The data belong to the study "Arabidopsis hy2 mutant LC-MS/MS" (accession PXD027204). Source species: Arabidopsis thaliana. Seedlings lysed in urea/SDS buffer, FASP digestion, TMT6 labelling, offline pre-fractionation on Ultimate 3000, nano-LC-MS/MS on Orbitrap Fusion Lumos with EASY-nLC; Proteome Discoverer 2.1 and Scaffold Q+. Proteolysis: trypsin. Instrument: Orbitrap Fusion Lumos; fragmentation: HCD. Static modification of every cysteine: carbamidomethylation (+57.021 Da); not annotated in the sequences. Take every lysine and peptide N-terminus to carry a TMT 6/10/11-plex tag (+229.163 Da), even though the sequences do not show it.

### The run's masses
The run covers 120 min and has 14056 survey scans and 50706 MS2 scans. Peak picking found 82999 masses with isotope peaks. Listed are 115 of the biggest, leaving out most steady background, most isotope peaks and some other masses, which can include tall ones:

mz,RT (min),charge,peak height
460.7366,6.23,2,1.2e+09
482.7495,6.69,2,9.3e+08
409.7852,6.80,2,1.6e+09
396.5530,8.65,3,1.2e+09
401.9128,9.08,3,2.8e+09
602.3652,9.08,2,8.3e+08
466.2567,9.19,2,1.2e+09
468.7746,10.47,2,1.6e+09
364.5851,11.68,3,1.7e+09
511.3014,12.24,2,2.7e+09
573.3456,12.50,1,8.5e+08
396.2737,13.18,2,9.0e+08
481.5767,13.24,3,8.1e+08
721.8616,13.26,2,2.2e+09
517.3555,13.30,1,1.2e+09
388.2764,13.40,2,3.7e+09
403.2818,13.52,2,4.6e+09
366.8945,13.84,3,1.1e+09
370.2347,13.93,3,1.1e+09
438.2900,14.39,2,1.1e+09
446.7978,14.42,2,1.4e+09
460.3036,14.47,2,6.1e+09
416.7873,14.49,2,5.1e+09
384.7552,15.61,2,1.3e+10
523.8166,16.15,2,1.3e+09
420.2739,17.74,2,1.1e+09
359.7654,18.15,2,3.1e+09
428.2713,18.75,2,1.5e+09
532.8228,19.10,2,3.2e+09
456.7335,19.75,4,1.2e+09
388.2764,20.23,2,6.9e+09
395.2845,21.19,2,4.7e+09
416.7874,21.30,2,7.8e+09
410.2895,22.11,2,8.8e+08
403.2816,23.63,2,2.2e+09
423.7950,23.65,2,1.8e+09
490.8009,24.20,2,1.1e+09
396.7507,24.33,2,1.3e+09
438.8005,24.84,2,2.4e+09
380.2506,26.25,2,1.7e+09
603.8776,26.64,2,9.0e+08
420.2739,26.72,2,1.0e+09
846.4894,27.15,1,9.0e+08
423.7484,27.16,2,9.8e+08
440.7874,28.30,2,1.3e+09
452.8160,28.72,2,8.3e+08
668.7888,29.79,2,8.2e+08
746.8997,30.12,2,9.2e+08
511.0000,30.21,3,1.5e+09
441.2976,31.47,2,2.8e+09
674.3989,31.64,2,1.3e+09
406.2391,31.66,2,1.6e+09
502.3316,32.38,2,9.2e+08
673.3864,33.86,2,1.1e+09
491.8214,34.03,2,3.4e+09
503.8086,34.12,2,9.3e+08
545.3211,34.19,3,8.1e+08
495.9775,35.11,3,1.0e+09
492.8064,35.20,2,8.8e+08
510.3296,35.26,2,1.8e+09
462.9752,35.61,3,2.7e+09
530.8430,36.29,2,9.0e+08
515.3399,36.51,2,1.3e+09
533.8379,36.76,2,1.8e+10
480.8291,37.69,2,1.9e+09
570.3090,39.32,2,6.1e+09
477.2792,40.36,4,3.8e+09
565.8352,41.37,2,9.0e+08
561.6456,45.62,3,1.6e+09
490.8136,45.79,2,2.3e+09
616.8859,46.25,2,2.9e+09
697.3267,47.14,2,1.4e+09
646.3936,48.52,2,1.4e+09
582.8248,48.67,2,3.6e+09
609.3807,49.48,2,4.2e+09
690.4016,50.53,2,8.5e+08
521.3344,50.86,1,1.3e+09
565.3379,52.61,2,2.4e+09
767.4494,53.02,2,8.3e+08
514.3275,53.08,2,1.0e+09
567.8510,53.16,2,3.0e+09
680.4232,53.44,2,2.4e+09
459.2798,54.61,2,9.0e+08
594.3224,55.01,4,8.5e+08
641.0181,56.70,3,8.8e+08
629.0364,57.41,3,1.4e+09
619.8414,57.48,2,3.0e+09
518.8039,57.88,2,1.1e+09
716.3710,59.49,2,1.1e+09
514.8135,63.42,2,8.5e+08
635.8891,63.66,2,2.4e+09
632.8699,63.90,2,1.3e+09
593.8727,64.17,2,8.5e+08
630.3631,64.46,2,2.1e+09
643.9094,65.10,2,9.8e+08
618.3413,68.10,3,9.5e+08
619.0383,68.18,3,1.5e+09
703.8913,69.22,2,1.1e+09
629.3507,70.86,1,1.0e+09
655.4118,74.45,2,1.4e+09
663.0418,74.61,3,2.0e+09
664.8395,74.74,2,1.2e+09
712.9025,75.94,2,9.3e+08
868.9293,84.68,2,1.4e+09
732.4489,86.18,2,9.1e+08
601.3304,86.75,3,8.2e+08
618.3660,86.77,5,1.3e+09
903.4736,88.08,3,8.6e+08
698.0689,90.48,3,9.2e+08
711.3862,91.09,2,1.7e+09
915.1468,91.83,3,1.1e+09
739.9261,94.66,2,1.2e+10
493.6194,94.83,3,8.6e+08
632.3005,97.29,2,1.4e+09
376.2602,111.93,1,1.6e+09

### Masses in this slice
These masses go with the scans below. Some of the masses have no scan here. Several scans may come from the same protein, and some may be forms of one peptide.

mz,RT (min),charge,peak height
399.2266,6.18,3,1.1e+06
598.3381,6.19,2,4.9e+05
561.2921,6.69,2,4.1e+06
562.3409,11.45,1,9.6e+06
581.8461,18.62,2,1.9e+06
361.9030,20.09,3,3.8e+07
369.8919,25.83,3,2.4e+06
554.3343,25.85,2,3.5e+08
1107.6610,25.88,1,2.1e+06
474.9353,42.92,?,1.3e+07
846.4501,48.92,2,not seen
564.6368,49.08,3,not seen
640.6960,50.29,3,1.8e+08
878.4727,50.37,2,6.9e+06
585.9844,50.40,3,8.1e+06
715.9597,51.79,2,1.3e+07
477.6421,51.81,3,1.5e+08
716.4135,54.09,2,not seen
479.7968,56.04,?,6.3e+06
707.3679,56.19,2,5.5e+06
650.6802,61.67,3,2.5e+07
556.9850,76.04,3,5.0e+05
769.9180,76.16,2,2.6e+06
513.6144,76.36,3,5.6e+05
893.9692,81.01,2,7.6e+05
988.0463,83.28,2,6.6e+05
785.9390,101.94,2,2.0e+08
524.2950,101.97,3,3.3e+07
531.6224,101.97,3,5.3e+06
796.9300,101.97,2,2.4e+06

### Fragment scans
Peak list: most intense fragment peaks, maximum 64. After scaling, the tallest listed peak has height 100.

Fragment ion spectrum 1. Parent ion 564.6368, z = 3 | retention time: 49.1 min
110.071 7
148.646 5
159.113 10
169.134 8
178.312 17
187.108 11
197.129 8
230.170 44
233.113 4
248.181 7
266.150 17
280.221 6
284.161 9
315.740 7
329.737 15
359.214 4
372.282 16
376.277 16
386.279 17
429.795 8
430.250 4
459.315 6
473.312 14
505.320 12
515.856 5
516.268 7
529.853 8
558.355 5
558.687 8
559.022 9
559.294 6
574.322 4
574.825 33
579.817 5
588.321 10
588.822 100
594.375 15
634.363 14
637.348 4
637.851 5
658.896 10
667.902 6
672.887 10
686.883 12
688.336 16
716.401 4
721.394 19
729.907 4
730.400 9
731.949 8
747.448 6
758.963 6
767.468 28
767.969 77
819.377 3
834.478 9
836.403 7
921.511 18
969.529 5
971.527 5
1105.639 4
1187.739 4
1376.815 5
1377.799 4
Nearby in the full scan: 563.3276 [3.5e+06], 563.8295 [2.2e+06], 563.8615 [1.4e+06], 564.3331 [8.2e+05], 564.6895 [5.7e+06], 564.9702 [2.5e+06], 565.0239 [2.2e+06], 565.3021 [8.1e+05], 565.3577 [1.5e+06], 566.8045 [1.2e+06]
Matched peaks: 230.170 [tag ion]; 233.113 [y(2)+]; 266.150 [internal PVS-H2O]; 284.161 [internal PVS]; 359.214 [b(1)+]; 430.250 [b(2)+]; 516.268 [y(5)+]; 559.294 [b(3)+]; 579.817 [b(6)-H2O++]; 588.822 [b(6)++]; 637.348 [b(7)++]; 637.851 [b(7)++ isotope]; 686.883 [b(8)++]; 688.336 [b(4)+]; 721.394 [b(9)-H2O++]; 730.400 [b(9)++]; 819.377 [b(5)+]
Suggested sequence: EAEEMKPVSVD, probability 99%
Source protein: Bifunctional L-3-cyanoalanine synthase/cysteine synthase C1, mitochondrial (CYSC1, Q9S757)
Likely interfering peptide: KAISSLEEK/3 at m/z 564.69, with 376.277 [y(1)+]; 505.320 [y(2)+]; 634.363 [y(3)+]; 747.448 [y(4)+]; 834.478 [y(5)+]; 921.511 [y(6)+]; 1105.639 [y(8)+]; 1187.739 [b(7)+]

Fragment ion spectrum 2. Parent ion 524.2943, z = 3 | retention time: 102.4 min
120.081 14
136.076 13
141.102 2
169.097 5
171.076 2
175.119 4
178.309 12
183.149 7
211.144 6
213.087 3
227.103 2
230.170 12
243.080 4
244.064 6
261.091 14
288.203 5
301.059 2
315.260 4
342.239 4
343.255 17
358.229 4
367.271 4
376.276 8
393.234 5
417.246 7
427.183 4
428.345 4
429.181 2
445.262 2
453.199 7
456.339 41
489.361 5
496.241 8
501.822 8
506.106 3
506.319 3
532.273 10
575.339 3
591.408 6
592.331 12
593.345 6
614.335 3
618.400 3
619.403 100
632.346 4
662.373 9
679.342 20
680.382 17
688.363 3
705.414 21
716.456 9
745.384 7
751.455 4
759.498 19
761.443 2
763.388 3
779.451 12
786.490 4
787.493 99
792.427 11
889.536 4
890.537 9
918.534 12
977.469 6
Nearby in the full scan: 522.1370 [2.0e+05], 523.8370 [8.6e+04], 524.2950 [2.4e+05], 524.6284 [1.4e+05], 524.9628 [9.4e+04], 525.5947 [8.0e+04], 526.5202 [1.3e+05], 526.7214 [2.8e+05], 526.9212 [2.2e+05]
Matched peaks: 120.081 [immonium F]; 136.076 [immonium Y]; 175.119 [y(1)+]; 230.170 [tag ion]; 288.203 [y(2)+]; 393.234 [b(1)+]; 417.246 [y(3)+]; 506.319 [b(2)+]; 532.273 [y(4)+]; 575.339 [b(3)-H2O+]; 593.345 [b(3)+]; 662.373 [b(4)-H2O+]; 679.342 [y(5)+]; 680.382 [b(4)+]; 751.455 [a(5)+]; 761.443 [b(5)-H2O+]; 779.451 [b(5)+]; 792.427 [y(6)+]
Suggested sequence: YLSSVLFDELR, probability 99%
Source protein: Bifunctional L-3-cyanoalanine synthase/cysteine synthase C1, mitochondrial (CYSC1, Q9S757)

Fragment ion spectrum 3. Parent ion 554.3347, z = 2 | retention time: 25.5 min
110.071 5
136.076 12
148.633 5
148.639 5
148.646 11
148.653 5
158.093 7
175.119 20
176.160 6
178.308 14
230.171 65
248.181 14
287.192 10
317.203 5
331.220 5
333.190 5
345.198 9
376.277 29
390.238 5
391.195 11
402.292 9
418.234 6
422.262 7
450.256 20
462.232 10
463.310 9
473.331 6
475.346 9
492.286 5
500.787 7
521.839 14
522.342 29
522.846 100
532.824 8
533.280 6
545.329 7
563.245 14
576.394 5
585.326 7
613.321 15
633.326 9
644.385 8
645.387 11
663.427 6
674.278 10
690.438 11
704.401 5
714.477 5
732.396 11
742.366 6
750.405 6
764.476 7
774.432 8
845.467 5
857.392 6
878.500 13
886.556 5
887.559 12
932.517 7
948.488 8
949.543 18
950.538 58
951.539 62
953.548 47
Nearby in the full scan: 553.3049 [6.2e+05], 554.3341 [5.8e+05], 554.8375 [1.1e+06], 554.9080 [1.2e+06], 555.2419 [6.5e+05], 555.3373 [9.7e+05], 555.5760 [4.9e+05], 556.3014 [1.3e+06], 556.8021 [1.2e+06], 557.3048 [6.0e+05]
Matched peaks: 230.171 [tag ion]; 287.192 [b(1)+]; 376.277 [y(1)+]; 390.238 [a(2)+]; 418.234 [b(2)+]; 475.346 [y(2)+]; 545.329 [p-H2O++]; 576.394 [y(3)+]; 633.326 [b(5)+]; 690.438 [y(5)+]; 704.401 [a(6)+]; 732.396 [b(6)+]
Suggested sequence: GMGGTVK, probability 90%
Source protein: Bifunctional L-3-cyanoalanine synthase/cysteine synthase C1, mitochondrial (CYSC1, Q9S757)

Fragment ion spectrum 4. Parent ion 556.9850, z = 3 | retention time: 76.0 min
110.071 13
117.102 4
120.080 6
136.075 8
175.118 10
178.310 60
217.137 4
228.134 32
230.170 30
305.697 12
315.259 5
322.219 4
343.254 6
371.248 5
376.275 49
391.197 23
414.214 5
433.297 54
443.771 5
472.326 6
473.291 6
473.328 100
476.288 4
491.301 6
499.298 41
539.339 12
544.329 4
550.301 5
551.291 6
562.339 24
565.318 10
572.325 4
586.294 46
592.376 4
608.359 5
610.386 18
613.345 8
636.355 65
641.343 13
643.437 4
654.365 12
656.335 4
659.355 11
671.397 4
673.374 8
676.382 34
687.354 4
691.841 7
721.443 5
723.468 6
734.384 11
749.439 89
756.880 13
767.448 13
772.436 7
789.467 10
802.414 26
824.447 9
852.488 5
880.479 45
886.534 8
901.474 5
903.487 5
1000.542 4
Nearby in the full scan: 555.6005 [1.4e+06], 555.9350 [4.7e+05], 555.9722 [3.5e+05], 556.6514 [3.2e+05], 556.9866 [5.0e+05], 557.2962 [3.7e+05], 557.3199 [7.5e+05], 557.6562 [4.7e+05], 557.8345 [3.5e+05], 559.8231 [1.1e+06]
Matched peaks: 136.075 [immonium Y]; 230.170 [tag ion]; 376.275 [y(1)+]; 433.297 [y(2)+]; 544.329 [y(3)-H2O+]; 562.339 [y(3)+]; 565.318 [b(3)+]; 608.359 [a(4)+]; 636.355 [b(4)+]; 659.355 [y(4)-NH3+]; 676.382 [y(4)+]; 721.443 [a(5)+]; 749.439 [b(5)+]; 772.436 [y(5)-NH3+]; 789.467 [y(5)+]; 852.488 [a(6)+]; 880.479 [b(6)+]; 903.487 [y(6)-NH3+]
Suggested sequence: ATYALMLNEGK, probability 99%
Source protein: hypothetical protein (At5g12120, A0A178U7T2)
Likely interfering peptide: SLGADEVLDYK/3 at m/z 556.65, with 539.339 [y(2)+]; 654.365 [y(3)+]; 673.374 [b(5)+]; 767.448 [y(4)+]; 802.414 [b(6)+]

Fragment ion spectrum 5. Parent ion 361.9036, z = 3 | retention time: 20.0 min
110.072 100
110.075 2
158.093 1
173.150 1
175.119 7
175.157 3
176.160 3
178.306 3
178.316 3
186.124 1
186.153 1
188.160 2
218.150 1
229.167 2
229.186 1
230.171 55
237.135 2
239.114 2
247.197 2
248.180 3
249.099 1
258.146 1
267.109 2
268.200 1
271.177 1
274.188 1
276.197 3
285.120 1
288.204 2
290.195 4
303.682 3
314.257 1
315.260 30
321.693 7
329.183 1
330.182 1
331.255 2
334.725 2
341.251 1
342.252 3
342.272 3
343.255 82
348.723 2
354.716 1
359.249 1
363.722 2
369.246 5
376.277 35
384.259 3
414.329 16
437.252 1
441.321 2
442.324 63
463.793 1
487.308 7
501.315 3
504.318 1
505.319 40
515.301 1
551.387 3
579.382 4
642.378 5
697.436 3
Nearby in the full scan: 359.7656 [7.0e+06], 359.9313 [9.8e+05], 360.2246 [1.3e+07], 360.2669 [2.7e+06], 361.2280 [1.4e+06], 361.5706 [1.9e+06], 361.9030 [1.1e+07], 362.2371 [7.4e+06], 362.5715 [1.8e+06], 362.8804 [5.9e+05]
Matched peaks: -
Suggested sequence: no peptide assigned

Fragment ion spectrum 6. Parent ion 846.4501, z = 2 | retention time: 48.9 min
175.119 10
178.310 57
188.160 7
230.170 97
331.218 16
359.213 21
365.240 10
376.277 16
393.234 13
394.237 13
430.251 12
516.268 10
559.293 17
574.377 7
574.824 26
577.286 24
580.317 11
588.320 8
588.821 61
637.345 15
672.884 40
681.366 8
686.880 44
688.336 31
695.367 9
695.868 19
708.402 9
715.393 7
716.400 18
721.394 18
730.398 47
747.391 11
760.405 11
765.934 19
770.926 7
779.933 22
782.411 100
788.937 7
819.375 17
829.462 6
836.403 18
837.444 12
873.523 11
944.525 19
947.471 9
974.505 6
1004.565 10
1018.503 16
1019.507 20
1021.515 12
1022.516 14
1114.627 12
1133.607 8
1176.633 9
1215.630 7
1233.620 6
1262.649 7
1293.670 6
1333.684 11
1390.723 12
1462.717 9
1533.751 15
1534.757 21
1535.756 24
The same neutral mass as scan 1, at another charge and at about the same time. Recurring here: scan 1's b(3)+, b(4)+, b(5)+, b(6)++, b(7)++, b(8)++, b(9)++ and y(5)+.
Matched peaks: 230.170 [tag ion]; 331.218 [a(1)+]; 359.213 [b(1)+]; 430.251 [b(2)+]; 516.268 [y(5)+]; 559.293 [b(3)+]; 588.821 [b(6)++]; 637.345 [b(7)++]; 686.880 [b(8)++]; 688.336 [b(4)+]; 721.394 [b(9)-H2O++]; 730.398 [b(9)++]; 747.391 [internal EEMK]; 770.926 [b(10)-H2O++]; 779.933 [b(10)++]; 819.375 [b(5)+]; 837.444 [p-H2O++]; 873.523 [y(6)+]; 1004.565 [y(7)+]; 1133.607 [y(8)+]; 1176.633 [b(6)+]; 1262.649 [y(9)+]; 1333.684 [y(10)+]
Suggested sequence: EAEEMKPVSVD, probability 99%
Source protein: Bifunctional L-3-cyanoalanine synthase/cysteine synthase C1, mitochondrial (CYSC1, Q9S757)

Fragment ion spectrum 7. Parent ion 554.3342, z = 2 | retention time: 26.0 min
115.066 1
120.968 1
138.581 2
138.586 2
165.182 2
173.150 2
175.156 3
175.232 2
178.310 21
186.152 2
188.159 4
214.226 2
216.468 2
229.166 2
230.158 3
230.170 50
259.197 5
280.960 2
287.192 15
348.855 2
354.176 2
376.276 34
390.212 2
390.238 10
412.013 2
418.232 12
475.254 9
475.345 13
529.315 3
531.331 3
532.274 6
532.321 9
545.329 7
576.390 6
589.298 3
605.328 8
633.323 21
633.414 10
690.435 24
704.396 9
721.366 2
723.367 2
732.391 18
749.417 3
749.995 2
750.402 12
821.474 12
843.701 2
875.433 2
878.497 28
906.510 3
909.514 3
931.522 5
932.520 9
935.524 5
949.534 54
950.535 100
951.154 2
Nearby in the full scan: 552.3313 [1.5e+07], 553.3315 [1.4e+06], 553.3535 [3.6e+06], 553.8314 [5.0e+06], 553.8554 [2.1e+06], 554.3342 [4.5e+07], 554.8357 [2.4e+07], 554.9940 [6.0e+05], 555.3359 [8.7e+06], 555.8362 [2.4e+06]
Same precursor as scan 3. Shared peaks include scan 3's b(1)+, b(2)+, b(5)+, b(6)+, y(1)+, y(2)+, y(3)+ and y(5)+.
Matched peaks: 230.170 [tag ion]; 259.197 [a(1)+]; 287.192 [b(1)+]; 376.276 [y(1)+]; 390.238 [a(2)+]; 418.232 [b(2)+]; 475.254 [b(3)+]; 475.345 [y(2)+]; 532.274 [b(4)+]; 545.329 [p-H2O++]; 576.390 [y(3)+]; 605.328 [a(5)+]; 633.323 [b(5)+]; 633.414 [y(4)+]; 690.435 [y(5)+]; 704.396 [a(6)+]; 732.391 [b(6)+]; 821.474 [y(6)+]
Suggested sequence: GMGGTVK, probability 99%
Source protein: Bifunctional L-3-cyanoalanine synthase/cysteine synthase C1, mitochondrial (CYSC1, Q9S757)

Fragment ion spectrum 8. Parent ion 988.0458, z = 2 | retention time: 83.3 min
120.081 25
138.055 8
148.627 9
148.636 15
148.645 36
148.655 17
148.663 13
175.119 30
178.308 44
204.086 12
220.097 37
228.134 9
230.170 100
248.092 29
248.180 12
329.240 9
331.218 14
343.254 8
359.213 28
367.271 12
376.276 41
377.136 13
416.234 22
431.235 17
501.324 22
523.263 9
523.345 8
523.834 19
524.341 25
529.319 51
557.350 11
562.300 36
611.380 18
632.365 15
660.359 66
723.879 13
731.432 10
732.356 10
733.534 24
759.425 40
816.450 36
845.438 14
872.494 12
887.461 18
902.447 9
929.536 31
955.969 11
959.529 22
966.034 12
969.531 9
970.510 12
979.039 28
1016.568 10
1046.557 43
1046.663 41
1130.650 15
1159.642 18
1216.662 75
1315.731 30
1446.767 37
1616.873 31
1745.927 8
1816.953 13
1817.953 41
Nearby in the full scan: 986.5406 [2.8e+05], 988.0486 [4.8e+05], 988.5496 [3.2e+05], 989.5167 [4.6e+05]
Matched peaks: 175.119 [y(1)+]; 230.170 [tag ion]; 331.218 [a(1)+]; 359.213 [b(1)+]; 416.234 [b(2)+]; 501.324 [a(3)+]; 529.319 [b(3)+]; 632.365 [a(4)+]; 660.359 [b(4)+]; 731.432 [a(5)+]; 759.425 [b(5)+]; 816.450 [b(6)+]; 872.494 [y(9)+]; 929.536 [b(7)+]; 959.529 [y(10)+]; 979.039 [p-H2O++]; 1016.568 [b(8)+]; 1046.557 [y(11)+]; 1159.642 [y(12)+]; 1216.662 [y(13)+]; 1315.731 [y(14)+]
Suggested sequence: EGLMVGISSGANTVAAIR, probability 99%
Source protein: Bifunctional L-3-cyanoalanine synthase/cysteine synthase C1, mitochondrial (CYSC1, Q9S757)

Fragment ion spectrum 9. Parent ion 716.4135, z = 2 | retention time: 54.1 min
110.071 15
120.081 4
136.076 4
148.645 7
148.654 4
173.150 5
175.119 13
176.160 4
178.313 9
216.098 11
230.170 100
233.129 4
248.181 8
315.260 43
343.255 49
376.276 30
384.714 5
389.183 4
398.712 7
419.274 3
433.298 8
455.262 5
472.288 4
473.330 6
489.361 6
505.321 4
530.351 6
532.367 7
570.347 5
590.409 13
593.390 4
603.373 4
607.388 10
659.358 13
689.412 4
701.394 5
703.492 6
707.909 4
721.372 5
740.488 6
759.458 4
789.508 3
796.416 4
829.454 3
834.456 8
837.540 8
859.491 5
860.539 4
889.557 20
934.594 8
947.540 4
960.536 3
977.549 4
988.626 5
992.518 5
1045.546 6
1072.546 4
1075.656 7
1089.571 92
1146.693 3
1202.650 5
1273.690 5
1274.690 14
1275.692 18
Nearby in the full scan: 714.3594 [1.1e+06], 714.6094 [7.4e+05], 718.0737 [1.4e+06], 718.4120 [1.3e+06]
Matched peaks: 136.076 [immonium Y]; 175.119 [y(1)+]; 230.170 [tag ion]; 315.260 [a(1)+]; 343.255 [b(1)+]; 389.183 [internal PYQ]; 455.262 [y(4)-NH3+]; 472.288 [y(4)+]; 603.373 [b(3)+]; 701.394 [y(6)+]; 829.454 [y(7)+]; 859.491 [b(5)+]; 960.536 [b(6)+]; 992.518 [y(8)+]; 1072.546 [y(9)-NH3+]; 1089.571 [y(9)+]
Suggested sequence: IPYQQTPLSR, probability 99%
Source protein: hypothetical protein (At5g12120, A0A178U7T2)

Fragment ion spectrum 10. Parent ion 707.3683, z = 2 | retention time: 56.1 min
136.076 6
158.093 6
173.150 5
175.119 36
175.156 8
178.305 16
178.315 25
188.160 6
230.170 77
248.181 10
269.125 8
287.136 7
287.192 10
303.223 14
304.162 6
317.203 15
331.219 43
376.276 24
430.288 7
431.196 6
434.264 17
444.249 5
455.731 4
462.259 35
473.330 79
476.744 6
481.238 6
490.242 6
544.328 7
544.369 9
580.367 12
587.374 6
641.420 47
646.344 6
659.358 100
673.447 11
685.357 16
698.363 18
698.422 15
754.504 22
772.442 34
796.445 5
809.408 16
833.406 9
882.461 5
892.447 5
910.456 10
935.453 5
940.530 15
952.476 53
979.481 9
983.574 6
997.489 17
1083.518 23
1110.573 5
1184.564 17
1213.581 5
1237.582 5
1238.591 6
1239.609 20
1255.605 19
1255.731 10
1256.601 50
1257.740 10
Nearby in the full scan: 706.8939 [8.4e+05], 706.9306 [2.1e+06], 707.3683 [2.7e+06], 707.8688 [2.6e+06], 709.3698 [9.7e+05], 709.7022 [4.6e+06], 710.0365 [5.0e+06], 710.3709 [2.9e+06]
Matched peaks: 136.076 [immonium Y]; 158.093 [y(1)-NH3+]; 175.119 [y(1)+]; 230.170 [tag ion]; 287.136 [y(2)-NH3+]; 303.223 [a(1)+]; 304.162 [y(2)+]; 331.219 [b(1)+]; 434.264 [a(2)+]; 444.249 [b(2)-H2O+]; 462.259 [b(2)+]; 476.744 [y(8)++]; 646.344 [b(4)+]; 698.363 [p-H2O++]; 809.408 [b(5)+]; 882.461 [a(6)+]; 892.447 [b(6)-H2O+]; 910.456 [b(6)+]; 935.453 [y(8)-NH3+]; 952.476 [y(8)+]; 979.481 [b(7)-H2O+]; 997.489 [b(7)+]; 1083.518 [y(9)+]; 1110.573 [b(8)+]; 1239.609 [b(9)+]
Suggested sequence: TMPSYTSLER, probability 99%
Source protein: Bifunctional L-3-cyanoalanine synthase/cysteine synthase C1, mitochondrial (CYSC1, Q9S757)

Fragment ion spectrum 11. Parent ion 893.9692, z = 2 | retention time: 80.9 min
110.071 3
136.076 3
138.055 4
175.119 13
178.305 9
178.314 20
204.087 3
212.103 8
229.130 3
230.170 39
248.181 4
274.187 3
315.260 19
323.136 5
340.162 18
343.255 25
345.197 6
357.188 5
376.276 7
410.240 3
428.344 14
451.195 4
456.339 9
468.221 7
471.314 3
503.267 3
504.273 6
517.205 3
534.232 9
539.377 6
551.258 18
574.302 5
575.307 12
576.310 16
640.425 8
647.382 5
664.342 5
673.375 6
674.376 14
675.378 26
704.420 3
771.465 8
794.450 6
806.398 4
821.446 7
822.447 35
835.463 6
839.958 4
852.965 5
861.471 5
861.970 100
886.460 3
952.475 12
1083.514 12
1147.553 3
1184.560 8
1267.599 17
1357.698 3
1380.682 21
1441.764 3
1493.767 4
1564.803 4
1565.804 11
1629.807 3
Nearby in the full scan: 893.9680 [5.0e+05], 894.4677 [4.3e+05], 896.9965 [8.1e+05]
Compared with scan 10, this peptide measures about 373.20 Da heavier. Shared peaks include that scan's y(1)+, y(8)+ and y(9)+. Moved by the same mass: scan 10's b(1)+ to 704.420 (b(4)+ here), b(2)+ to 835.463 (b(5)+ here).
Matched peaks: 136.076 [immonium Y]; 175.119 [y(1)+]; 230.170 [tag ion]; 315.260 [a(1)+]; 343.255 [b(1)+]; 428.344 [a(2)+]; 456.339 [b(2)+]; 504.273 [y(4)+]; 539.377 [b(3)-CH4SO+]; 640.425 [b(4)-CH4SO+]; 704.420 [b(4)+]; 771.465 [b(5)-CH4SO+]; 835.463 [b(5)+]; 861.970 [p-CH4SO++]; 952.475 [y(8)+]; 1083.514 [y(9)+]; 1184.560 [y(10)+]; 1267.599 [y(11)-CH4SO+]; 1380.682 [y(12)-CH4SO+]
Suggested sequence: IIM(+15.99)TMPSYTSLER, probability 99%
Source protein: Bifunctional L-3-cyanoalanine synthase/cysteine synthase C1, mitochondrial (CYSC1, Q9S757)

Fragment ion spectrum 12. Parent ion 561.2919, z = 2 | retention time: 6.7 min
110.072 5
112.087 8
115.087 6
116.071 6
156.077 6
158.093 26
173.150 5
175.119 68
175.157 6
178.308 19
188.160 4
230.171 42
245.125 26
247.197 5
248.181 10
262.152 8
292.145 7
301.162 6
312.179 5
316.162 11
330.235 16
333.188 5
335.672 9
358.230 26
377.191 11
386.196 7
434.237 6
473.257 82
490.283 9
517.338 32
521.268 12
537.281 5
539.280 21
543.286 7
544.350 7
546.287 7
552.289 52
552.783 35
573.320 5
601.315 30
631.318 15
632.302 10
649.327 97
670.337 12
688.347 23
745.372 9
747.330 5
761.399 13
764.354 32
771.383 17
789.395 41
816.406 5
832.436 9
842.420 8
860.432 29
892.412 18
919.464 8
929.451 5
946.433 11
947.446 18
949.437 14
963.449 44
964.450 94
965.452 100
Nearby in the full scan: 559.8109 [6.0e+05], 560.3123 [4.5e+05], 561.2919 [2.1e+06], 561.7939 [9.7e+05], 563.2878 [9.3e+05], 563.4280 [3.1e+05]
Matched peaks: 112.087 [immonium R-NH3]; 158.093 [y(1)-NH3+]; 175.119 [y(1)+]; 230.171 [tag ion]; 245.125 [y(2)-NH3+]; 262.152 [y(2)+]; 316.162 [y(3)-NH3+]; 330.235 [a(1)+]; 333.188 [y(3)+]; 358.230 [b(1)+]; 434.237 [y(4)+]; 473.257 [b(2)+]; 521.268 [y(5)+]; 552.289 [p-H2O++]; 552.783 [p-NH3++]; 573.320 [a(3)+]; 601.315 [b(3)+]; 631.318 [y(6)-H2O+]; 632.302 [y(6)-NH3+]; 649.327 [y(6)+]; 670.337 [b(4)-H2O+]; 688.347 [b(4)+]; 747.330 [y(7)-NH3+]; 761.399 [a(5)+]; 764.354 [y(7)+]; 771.383 [b(5)-H2O+]; 789.395 [b(5)+]; 832.436 [a(6)+]; 842.420 [b(6)-H2O+]; 860.432 [b(6)+]; 929.451 [b(7)-H2O+]
Suggested sequence: QDQSTASR, probability 99%
Source protein: hypothetical protein (At5g12120, A0A178U7T2)

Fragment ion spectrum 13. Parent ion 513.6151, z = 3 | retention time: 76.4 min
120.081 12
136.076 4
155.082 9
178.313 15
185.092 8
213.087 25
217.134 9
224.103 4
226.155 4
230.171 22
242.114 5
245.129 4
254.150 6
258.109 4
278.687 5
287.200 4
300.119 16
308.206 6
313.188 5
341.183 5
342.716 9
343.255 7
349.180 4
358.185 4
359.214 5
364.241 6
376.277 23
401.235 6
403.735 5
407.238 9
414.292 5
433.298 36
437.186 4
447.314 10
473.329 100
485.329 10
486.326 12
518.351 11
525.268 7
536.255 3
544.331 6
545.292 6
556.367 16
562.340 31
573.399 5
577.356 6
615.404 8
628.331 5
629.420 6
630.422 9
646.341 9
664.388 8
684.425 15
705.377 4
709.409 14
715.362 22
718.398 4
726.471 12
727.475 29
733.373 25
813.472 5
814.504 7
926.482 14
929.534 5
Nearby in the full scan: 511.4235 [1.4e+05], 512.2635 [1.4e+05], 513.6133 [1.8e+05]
Matched peaks: 120.081 [immonium F]; 230.171 [tag ion]; 359.214 [b(1)+]; 376.277 [y(1)+]; 403.735 [y(5)++]; 433.298 [y(2)+]; 544.331 [y(3)-H2O+]; 545.292 [b(2)+]; 562.340 [y(3)+]; 628.331 [b(3)-H2O+]; 646.341 [b(3)+]; 705.377 [a(4)+]; 709.409 [y(4)+]; 715.362 [b(4)-H2O+]; 733.373 [b(4)+]
Suggested sequence: EWTSPFEGK, probability 99%
Source protein: hypothetical protein (At5g12120, A0A178U7T2)

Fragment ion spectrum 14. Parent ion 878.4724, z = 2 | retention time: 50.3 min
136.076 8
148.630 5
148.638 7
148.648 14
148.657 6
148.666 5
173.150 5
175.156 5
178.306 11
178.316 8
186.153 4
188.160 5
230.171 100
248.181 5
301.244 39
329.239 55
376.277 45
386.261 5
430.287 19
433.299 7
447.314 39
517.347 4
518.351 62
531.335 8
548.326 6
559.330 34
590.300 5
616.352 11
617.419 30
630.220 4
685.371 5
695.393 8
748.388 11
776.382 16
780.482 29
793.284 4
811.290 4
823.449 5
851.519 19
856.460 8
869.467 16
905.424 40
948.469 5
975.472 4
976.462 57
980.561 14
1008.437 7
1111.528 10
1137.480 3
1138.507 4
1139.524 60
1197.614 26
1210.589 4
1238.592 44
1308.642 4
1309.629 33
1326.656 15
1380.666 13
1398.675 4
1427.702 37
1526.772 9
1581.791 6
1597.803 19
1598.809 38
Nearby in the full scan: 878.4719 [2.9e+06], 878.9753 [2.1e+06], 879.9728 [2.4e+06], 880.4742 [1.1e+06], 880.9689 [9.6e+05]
Matched peaks: 136.076 [immonium Y]; 230.171 [tag ion]; 301.244 [a(1)+]; 329.239 [b(1)+]; 376.277 [y(1)+]; 430.287 [b(2)+]; 447.314 [y(2)+]; 518.351 [y(3)+]; 531.335 [a(3)+]; 559.330 [b(3)+]; 590.300 [y(9)-H2O++]; 616.352 [b(4)+]; 617.419 [y(4)+]; 748.388 [a(5)+]; 776.382 [b(5)+]; 780.482 [y(5)+]; 851.519 [y(6)+]; 869.467 [p-H2O++]; 905.424 [b(6)+]; 948.469 [a(7)+]; 976.462 [b(7)+]; 980.561 [y(7)+]; 1111.528 [a(8)+]; 1139.524 [b(8)+]; 1197.614 [y(9)+]; 1238.592 [b(9)+]; 1308.642 [y(10)-H2O+]; 1309.629 [b(10)+]; 1326.656 [y(10)+]; 1380.666 [b(11)+]; 1427.702 [y(11)+]
Suggested sequence: VTEGCEAYVAAK, probability 99%
Source protein: Bifunctional L-3-cyanoalanine synthase/cysteine synthase C1, mitochondrial (CYSC1, Q9S757)

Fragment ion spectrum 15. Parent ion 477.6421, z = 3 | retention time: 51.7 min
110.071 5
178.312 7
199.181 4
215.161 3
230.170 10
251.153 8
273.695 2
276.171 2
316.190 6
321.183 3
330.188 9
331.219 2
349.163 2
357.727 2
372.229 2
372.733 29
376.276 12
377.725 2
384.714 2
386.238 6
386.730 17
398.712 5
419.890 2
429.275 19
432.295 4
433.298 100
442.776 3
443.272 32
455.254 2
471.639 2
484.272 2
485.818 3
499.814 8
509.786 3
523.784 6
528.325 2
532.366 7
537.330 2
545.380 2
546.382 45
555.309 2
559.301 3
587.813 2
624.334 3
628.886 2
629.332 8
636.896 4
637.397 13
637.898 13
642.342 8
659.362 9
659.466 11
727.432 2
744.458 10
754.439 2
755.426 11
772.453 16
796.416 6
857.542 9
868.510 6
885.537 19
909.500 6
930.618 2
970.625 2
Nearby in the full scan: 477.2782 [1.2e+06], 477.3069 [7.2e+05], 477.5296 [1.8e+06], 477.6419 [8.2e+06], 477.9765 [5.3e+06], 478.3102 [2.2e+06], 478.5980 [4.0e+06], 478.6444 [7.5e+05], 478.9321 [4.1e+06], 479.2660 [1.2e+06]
Matched peaks: 230.170 [tag ion]; 251.153 [b(2)++]; 273.695 [y(3)++]; 321.183 [b(4)-H2O++]; 330.188 [b(4)++]; 376.276 [y(1)+]; 377.725 [b(5)-H2O++]; 386.730 [b(5)++]; 433.298 [y(2)+]; 443.272 [b(6)++]; 471.639 [p-H2O+++]; 484.272 [b(2)-NH3+]; 499.814 [b(7)++]; 528.325 [b(8)++]; 546.382 [y(3)+]; 555.309 [b(3)-NH3+]; 642.342 [b(4)-NH3+]; 659.362 [b(4)+]; 659.466 [y(4)+]; 744.458 [a(5)+]; 754.439 [b(5)-H2O+]; 755.426 [b(5)-NH3+]; 772.453 [b(5)+]; 857.542 [a(6)+]; 868.510 [b(6)-NH3+]; 885.537 [b(6)+]; 930.618 [y(7)+]
Suggested sequence: RDASLLIGK, probability 99%
Source protein: Bifunctional L-3-cyanoalanine synthase/cysteine synthase C1, mitochondrial (CYSC1, Q9S757)

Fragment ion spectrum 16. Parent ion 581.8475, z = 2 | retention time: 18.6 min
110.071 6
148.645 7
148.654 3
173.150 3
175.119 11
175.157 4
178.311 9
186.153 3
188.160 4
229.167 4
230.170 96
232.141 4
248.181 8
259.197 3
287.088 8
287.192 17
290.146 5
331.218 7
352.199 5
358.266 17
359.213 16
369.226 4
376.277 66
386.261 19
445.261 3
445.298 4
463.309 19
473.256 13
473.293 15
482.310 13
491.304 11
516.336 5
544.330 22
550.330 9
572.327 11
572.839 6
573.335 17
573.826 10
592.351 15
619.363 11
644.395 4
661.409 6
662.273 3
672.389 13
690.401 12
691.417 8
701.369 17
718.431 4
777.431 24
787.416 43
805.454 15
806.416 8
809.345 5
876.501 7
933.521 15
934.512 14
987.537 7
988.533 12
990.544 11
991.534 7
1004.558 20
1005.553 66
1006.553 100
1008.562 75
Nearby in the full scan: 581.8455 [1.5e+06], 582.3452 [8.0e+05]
Matched peaks: 230.170 [tag ion]; 259.197 [a(1)+]; 287.192 [b(1)+]; 358.266 [a(2)+]; 376.277 [y(1)+]; 386.261 [b(2)+]; 445.298 [a(3)+]; 473.293 [b(3)+]; 491.304 [y(2)+]; 516.336 [a(4)+]; 544.330 [b(4)+]; 572.839 [p-H2O++]; 573.335 [p-NH3++]; 619.363 [y(3)+]; 644.395 [a(5)+]; 672.389 [b(5)+]; 690.401 [y(4)+]; 777.431 [y(5)+]; 787.416 [b(6)+]; 876.501 [y(6)+]
Suggested sequence: GVSAQDK, probability 99%
Source protein: Protein OXIDATIVE STRESS 3 LIKE 6 (O3L6, Q945P6)

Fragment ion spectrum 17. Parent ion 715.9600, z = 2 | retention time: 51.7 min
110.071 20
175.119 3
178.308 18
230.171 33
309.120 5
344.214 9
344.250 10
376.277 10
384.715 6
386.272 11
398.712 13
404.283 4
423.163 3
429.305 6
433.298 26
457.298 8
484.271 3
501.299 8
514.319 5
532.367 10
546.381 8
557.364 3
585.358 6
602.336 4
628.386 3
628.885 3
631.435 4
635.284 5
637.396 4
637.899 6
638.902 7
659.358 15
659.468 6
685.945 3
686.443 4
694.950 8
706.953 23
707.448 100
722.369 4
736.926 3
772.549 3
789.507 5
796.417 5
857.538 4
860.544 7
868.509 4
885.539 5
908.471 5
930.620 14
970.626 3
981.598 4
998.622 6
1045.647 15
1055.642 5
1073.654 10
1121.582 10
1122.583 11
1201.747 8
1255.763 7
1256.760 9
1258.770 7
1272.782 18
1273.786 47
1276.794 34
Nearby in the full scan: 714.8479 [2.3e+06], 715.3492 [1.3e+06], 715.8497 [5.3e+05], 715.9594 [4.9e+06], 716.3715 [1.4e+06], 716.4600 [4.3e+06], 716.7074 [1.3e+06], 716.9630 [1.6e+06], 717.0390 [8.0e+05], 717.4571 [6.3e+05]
The same neutral mass as scan 15, at another charge and at about the same time. Recurring here: that scan's b(6)+, y(1)+, y(2)+, y(3)+, y(4)+ and y(7)+.
Matched peaks: 230.171 [tag ion]; 376.277 [y(1)+]; 386.272 [b(1)+]; 433.298 [y(2)+]; 457.298 [y(7)-NH3++]; 484.271 [b(2)-NH3+]; 501.299 [b(2)+]; 514.319 [y(8)-H2O++]; 546.381 [y(3)+]; 659.468 [y(4)+]; 706.953 [p-H2O++]; 707.448 [p-NH3++]; 772.549 [y(5)+]; 857.538 [a(6)+]; 868.509 [b(6)-NH3+]; 885.539 [b(6)+]; 930.620 [y(7)+]; 970.626 [a(7)+]; 981.598 [b(7)-NH3+]; 998.622 [b(7)+]; 1045.647 [y(8)+]; 1055.642 [b(8)+]
Suggested sequence: RDASLLIGK, probability 99%
Source protein: Bifunctional L-3-cyanoalanine synthase/cysteine synthase C1, mitochondrial (CYSC1, Q9S757)

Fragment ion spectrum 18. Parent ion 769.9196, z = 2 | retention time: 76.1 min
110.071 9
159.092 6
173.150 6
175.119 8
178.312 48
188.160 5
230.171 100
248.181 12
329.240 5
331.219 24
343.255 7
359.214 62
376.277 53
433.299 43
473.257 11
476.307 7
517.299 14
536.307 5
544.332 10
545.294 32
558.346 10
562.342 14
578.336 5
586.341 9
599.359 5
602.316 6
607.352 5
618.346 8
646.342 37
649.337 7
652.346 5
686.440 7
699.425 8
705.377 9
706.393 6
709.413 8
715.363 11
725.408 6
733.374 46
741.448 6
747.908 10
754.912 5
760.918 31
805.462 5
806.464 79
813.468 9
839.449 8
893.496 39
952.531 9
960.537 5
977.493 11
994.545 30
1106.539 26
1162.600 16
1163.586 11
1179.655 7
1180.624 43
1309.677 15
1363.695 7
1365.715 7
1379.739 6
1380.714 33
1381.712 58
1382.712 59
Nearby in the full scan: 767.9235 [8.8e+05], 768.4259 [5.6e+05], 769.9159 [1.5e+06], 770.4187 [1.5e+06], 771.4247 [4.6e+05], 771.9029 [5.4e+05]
Same neutral mass as scan 13, at another charge and at about the same time. Shared peaks include that scan's b(1)+, b(2)+, b(3)+, b(4)+, y(1)+, y(2)+, y(3)+ and y(4)+.
Matched peaks: 159.092 [immonium W]; 230.171 [tag ion]; 331.219 [a(1)+]; 359.214 [b(1)+]; 376.277 [y(1)+]; 433.299 [y(2)+]; 517.299 [a(2)+]; 544.332 [y(3)-H2O+]; 545.294 [b(2)+]; 562.342 [y(3)+]; 618.346 [a(3)+]; 646.342 [b(3)+]; 705.377 [a(4)+]; 709.413 [y(4)+]; 715.363 [b(4)-H2O+]; 733.374 [b(4)+]; 760.918 [p-H2O++]; 806.464 [y(5)+]; 893.496 [y(6)+]; 977.493 [b(6)+]; 994.545 [y(7)+]; 1106.539 [b(7)+]; 1180.624 [y(8)+]
Suggested sequence: EWTSPFEGK, probability 99%
Source protein: hypothetical protein (At5g12120, A0A178U7T2)
Likely interfering peptide: ENILNFSDK/2 at m/z 769.44, with 473.257 [b(2)+]; 578.336 [y(3)+]; 586.341 [b(3)+]; 699.425 [b(4)+]; 725.408 [y(4)+]; 813.468 [b(5)+]; 839.449 [y(5)+]; 952.531 [y(6)+]; 960.537 [b(6)+]; 1162.600 [b(8)+]; 1179.655 [y(8)+]

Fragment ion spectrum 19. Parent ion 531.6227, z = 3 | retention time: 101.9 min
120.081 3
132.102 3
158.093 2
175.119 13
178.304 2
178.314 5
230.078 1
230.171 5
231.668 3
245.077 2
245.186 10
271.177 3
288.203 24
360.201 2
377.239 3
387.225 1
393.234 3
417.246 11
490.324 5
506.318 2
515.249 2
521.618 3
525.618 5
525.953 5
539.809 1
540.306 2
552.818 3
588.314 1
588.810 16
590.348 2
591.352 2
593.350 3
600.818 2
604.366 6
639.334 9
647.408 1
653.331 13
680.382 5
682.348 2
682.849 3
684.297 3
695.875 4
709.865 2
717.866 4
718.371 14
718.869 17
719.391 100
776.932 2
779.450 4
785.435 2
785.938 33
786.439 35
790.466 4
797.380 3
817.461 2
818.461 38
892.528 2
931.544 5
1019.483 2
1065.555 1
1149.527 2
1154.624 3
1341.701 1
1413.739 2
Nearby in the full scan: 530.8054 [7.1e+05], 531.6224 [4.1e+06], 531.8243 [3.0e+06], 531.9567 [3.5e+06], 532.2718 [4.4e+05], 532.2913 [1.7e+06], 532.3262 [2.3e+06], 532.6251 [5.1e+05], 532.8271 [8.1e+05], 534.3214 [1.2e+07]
Against scan 2, the neutral mass is about 21.99 Da heavier. Shared peaks include scan 2's b(1)+, b(2)+, b(3)+, b(4)+, b(5)+, y(1)+, y(2)+ and y(3)+.
Matched peaks: 120.081 [immonium F]; 158.093 [y(1)-NH3+]; 175.119 [y(1)+]; 230.171 [tag ion]; 271.177 [y(2)-NH3+]; 288.203 [y(2)+]; 393.234 [b(1)+]; 417.246 [y(3)+]; 506.318 [b(2)+]; 525.618 [p-H2O+++]; 525.953 [p-H2O+++ isotope]; 593.350 [b(3)+]; 600.818 [y(10)++]; 680.382 [b(4)+]; 684.297 [y(5)-NH3+]; 779.450 [b(5)+]; 797.380 [y(6)-NH3+]; 892.528 [b(6)+]
Suggested sequence: YLSSVLFDELR + a sodium ion in place of a proton (+21.982 Da) (site open), probability 90%
Source protein: Bifunctional L-3-cyanoalanine synthase/cysteine synthase C1, mitochondrial (CYSC1, Q9S757)

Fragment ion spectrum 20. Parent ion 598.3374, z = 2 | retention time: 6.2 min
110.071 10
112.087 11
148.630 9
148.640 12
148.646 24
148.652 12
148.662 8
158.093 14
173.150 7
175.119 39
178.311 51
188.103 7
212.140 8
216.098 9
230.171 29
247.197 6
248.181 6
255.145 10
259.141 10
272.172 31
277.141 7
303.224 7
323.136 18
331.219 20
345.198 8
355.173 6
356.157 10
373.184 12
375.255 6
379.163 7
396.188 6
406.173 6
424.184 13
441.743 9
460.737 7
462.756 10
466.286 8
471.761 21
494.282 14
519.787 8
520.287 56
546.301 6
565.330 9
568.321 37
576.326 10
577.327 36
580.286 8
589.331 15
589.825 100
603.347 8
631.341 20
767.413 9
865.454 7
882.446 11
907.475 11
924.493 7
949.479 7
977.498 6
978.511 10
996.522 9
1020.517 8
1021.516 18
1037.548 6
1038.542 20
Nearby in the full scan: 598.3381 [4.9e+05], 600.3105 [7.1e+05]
Matched peaks: 110.071 [immonium H]; 112.087 [immonium R-NH3]; 158.093 [y(1)-NH3+]; 175.119 [y(1)+]; 230.171 [tag ion]; 255.145 [y(2)-NH3+]; 272.172 [y(2)+]; 303.224 [a(1)+]; 331.219 [b(1)+]; 462.756 [b(5)++]; 466.286 [a(2)+]; 494.282 [b(2)+]; 565.330 [y(4)+]; 589.331 [p-H2O++]; 589.825 [p-NH3++]; 603.347 [a(3)+]; 631.341 [b(3)+]; 865.454 [y(6)+]; 907.475 [b(5)-NH3+]; 924.493 [b(5)+]
Suggested sequence: TYHHRPR, probability 95%
Source protein: Gibberellin-regulated protein 9 (GASA9, Q8GWK5)

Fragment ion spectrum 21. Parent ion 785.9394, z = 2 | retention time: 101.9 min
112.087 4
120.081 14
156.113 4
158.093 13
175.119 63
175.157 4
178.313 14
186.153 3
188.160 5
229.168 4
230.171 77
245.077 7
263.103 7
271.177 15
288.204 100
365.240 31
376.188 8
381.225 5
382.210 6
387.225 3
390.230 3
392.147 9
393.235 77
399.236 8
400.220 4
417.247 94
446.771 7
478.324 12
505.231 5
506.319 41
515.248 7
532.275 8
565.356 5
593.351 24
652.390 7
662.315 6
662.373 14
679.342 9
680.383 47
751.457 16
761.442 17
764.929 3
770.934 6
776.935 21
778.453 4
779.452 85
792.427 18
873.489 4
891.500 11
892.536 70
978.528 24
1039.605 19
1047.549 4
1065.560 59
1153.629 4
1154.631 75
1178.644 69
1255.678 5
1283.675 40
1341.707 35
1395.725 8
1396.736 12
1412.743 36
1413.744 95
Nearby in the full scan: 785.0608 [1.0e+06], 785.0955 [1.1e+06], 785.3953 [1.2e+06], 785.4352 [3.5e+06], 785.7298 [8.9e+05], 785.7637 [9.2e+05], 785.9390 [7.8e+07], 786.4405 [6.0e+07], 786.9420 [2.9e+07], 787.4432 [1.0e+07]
Same neutral mass as scan 2, at another charge. The peaks in common include scan 2's b(4)+, b(5)+, y(1)+, y(2)+, y(3)+, y(4)+, y(5)+ and y(6)+.
Matched peaks: 112.087 [immonium R-NH3]; 120.081 [immonium F]; 158.093 [y(1)-NH3+]; 175.119 [y(1)+]; 230.171 [tag ion]; 245.077 [internal DE]; 263.103 [internal FD]; 271.177 [y(2)-NH3+]; 288.204 [y(2)+]; 365.240 [a(1)+]; 376.188 [internal LFD]; 387.225 [internal LSSV]; 392.147 [internal FDE]; 393.235 [b(1)+]; 399.236 [y(3)-H2O+]; 400.220 [y(3)-NH3+]; 417.247 [y(3)+]; 478.324 [a(2)+]; 505.231 [internal LFDE]; 506.319 [b(2)+]; 515.248 [y(4)-NH3+]; 532.275 [y(4)+]; 565.356 [a(3)+]; 593.351 [b(3)+]; 652.390 [a(4)+]; 662.315 [y(5)-NH3+]; 662.373 [b(4)-H2O+]; 679.342 [y(5)+]; 680.383 [b(4)+]; 751.457 [a(5)+]; 761.442 [b(5)-H2O+]; 776.935 [p-H2O++]; 779.452 [b(5)+]; 792.427 [y(6)+]; 873.489 [y(7)-H2O+]; 891.500 [y(7)+]; 892.536 [b(6)+]; 978.528 [y(8)+]; 1039.605 [b(7)+]; 1047.549 [y(9)-H2O+]; 1065.560 [y(9)+]; 1154.631 [b(8)+]; 1178.644 [y(10)+]; 1255.678 [a(9)+]; 1283.675 [b(9)+]
Suggested sequence: YLSSVLFDELR, probability 99%
Source protein: Bifunctional L-3-cyanoalanine synthase/cysteine synthase C1, mitochondrial (CYSC1, Q9S757)

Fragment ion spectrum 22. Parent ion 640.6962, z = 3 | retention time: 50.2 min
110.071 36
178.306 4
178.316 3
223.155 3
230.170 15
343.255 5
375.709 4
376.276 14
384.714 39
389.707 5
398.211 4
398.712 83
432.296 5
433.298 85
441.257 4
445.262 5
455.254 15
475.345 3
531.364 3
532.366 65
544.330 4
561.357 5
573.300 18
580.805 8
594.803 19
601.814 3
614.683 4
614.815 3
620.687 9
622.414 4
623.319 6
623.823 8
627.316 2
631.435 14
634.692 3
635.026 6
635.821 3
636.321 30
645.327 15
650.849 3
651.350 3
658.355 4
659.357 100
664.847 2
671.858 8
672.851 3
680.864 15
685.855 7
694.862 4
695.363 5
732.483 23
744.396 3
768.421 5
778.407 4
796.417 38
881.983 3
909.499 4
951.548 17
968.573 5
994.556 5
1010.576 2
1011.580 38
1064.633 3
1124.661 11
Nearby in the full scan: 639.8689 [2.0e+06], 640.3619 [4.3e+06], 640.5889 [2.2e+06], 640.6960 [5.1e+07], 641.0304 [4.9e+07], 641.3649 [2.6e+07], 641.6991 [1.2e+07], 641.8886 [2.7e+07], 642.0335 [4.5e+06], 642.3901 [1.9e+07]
Matched peaks: -
Suggested sequence: no reliable match

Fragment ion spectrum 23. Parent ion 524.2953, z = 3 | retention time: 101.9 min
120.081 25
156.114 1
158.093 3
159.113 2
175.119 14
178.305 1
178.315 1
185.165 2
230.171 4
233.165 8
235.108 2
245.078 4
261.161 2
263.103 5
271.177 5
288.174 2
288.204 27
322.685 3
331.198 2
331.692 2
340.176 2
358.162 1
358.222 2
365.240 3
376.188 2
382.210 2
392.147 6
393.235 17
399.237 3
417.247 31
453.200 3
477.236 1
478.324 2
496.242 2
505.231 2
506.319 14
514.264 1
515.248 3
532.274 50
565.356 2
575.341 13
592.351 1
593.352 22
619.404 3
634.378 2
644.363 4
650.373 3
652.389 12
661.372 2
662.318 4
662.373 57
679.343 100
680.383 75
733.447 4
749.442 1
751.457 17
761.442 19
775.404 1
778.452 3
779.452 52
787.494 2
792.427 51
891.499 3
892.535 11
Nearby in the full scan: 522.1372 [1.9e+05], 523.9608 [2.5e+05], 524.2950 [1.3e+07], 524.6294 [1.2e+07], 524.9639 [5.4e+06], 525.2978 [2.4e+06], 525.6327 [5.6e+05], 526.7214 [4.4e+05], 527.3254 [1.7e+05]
Same neutral mass as scan 21, in a different charge state and at about the same time. Shared peaks include scan 21's b(6)+, y(1)+, y(2)+, y(3)+, y(4)+, y(5)+, y(6)+ and y(7)+.
Matched peaks: 120.081 [immonium F]; 158.093 [y(1)-NH3+]; 175.119 [y(1)+]; 230.171 [tag ion]; 233.165 [internal LF-CO]; 235.108 [internal FD-CO]; 245.078 [internal DE]; 261.161 [internal LF]; 263.103 [internal FD]; 271.177 [y(2)-NH3+]; 288.204 [y(2)+]; 340.176 [y(5)++]; 358.162 [internal DEL]; 365.240 [a(1)+]; 376.188 [internal LFD]; 392.147 [internal FDE]; 393.235 [b(1)+]; 399.237 [y(3)-H2O+]; 417.247 [y(3)+]; 478.324 [a(2)+]; 505.231 [internal LFDE]; 506.319 [b(2)+]; 514.264 [y(4)-H2O+]; 515.248 [y(4)-NH3+]; 532.274 [y(4)+]; 565.356 [a(3)+]; 575.341 [b(3)-H2O+]; 593.352 [b(3)+]; 652.389 [a(4)+]; 662.318 [y(5)-NH3+]; 662.373 [b(4)-H2O+]; 679.343 [y(5)+]; 680.383 [b(4)+]; 751.457 [a(5)+]; 761.442 [b(5)-H2O+]; 775.404 [y(6)-NH3+]; 779.452 [b(5)+]; 792.427 [y(6)+]; 891.499 [y(7)+]; 892.535 [b(6)+]
Suggested sequence: YLSSVLFDELR, probability 99%
Source protein: Bifunctional L-3-cyanoalanine synthase/cysteine synthase C1, mitochondrial (CYSC1, Q9S757)

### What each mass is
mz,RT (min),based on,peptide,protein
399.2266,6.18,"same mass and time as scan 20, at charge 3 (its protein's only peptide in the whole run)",TYHHRPR,GASA9 (rests on one peptide)
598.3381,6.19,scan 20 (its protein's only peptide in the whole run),TYHHRPR,GASA9 (rests on one peptide)
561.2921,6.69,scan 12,QDQSTASR,hypothetical protein (A0A178U7T2)
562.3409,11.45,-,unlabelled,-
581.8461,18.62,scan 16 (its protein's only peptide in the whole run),GVSAQDK,O3L6 (rests on one peptide)
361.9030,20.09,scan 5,unlabelled,-
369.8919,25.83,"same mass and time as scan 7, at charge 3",GMGGTVK,CYSC1
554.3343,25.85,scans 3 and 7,GMGGTVK,CYSC1
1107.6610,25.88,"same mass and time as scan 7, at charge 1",GMGGTVK,CYSC1
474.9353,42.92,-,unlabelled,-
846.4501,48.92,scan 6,EAEEMKPVSVD,CYSC1
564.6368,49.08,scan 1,EAEEMKPVSVD,CYSC1
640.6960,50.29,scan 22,unlabelled,-
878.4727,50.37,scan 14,VTEGCEAYVAAK,CYSC1
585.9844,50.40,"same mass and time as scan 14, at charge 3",VTEGCEAYVAAK,CYSC1
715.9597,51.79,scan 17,RDASLLIGK,CYSC1
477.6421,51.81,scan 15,RDASLLIGK,CYSC1
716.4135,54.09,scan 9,IPYQQTPLSR,hypothetical protein (A0A178U7T2)
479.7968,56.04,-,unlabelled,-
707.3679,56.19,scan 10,TMPSYTSLER,CYSC1
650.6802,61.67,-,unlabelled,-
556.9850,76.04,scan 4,ATYALMLNEGK,hypothetical protein (A0A178U7T2)
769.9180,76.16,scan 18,EWTSPFEGK,hypothetical protein (A0A178U7T2)
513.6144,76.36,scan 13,EWTSPFEGK,hypothetical protein (A0A178U7T2)
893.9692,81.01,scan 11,IIM(+15.99)TMPSYTSLER,CYSC1
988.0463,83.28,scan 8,EGLMVGISSGANTVAAIR,CYSC1
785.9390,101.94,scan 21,YLSSVLFDELR,CYSC1
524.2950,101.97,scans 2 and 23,YLSSVLFDELR,CYSC1
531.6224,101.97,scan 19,"YLSSVLFDELR, carrying a sodium ion in place of a proton (+21.982 Da) at an undetermined site",CYSC1
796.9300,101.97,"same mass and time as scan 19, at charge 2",YLSSVLFDELR + a sodium ion in place of a proton (+21.982 Da) (site open),CYSC1

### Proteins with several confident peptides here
- Scans 1, 2, 3, 6, 7, 8, 10, 11, 14, 15, 17, 19, 21 and 23: 8 peptides of Bifunctional L-3-cyanoalanine synthase/cysteine synthase C1, mitochondrial (CYSC1, Q9S757). These scans cover residues 51-59, 68-79, 137-149, 168-174, 306-323, 346-356 and 358-368 of its 368 residues.
- Scans 4, 9, 12, 13 and 18: 4 peptides of hypothetical protein (At5g12120, A0A178U7T2). These scans cover residues 171-181, 257-264, 358-367 and 597-605 of its 619 residues.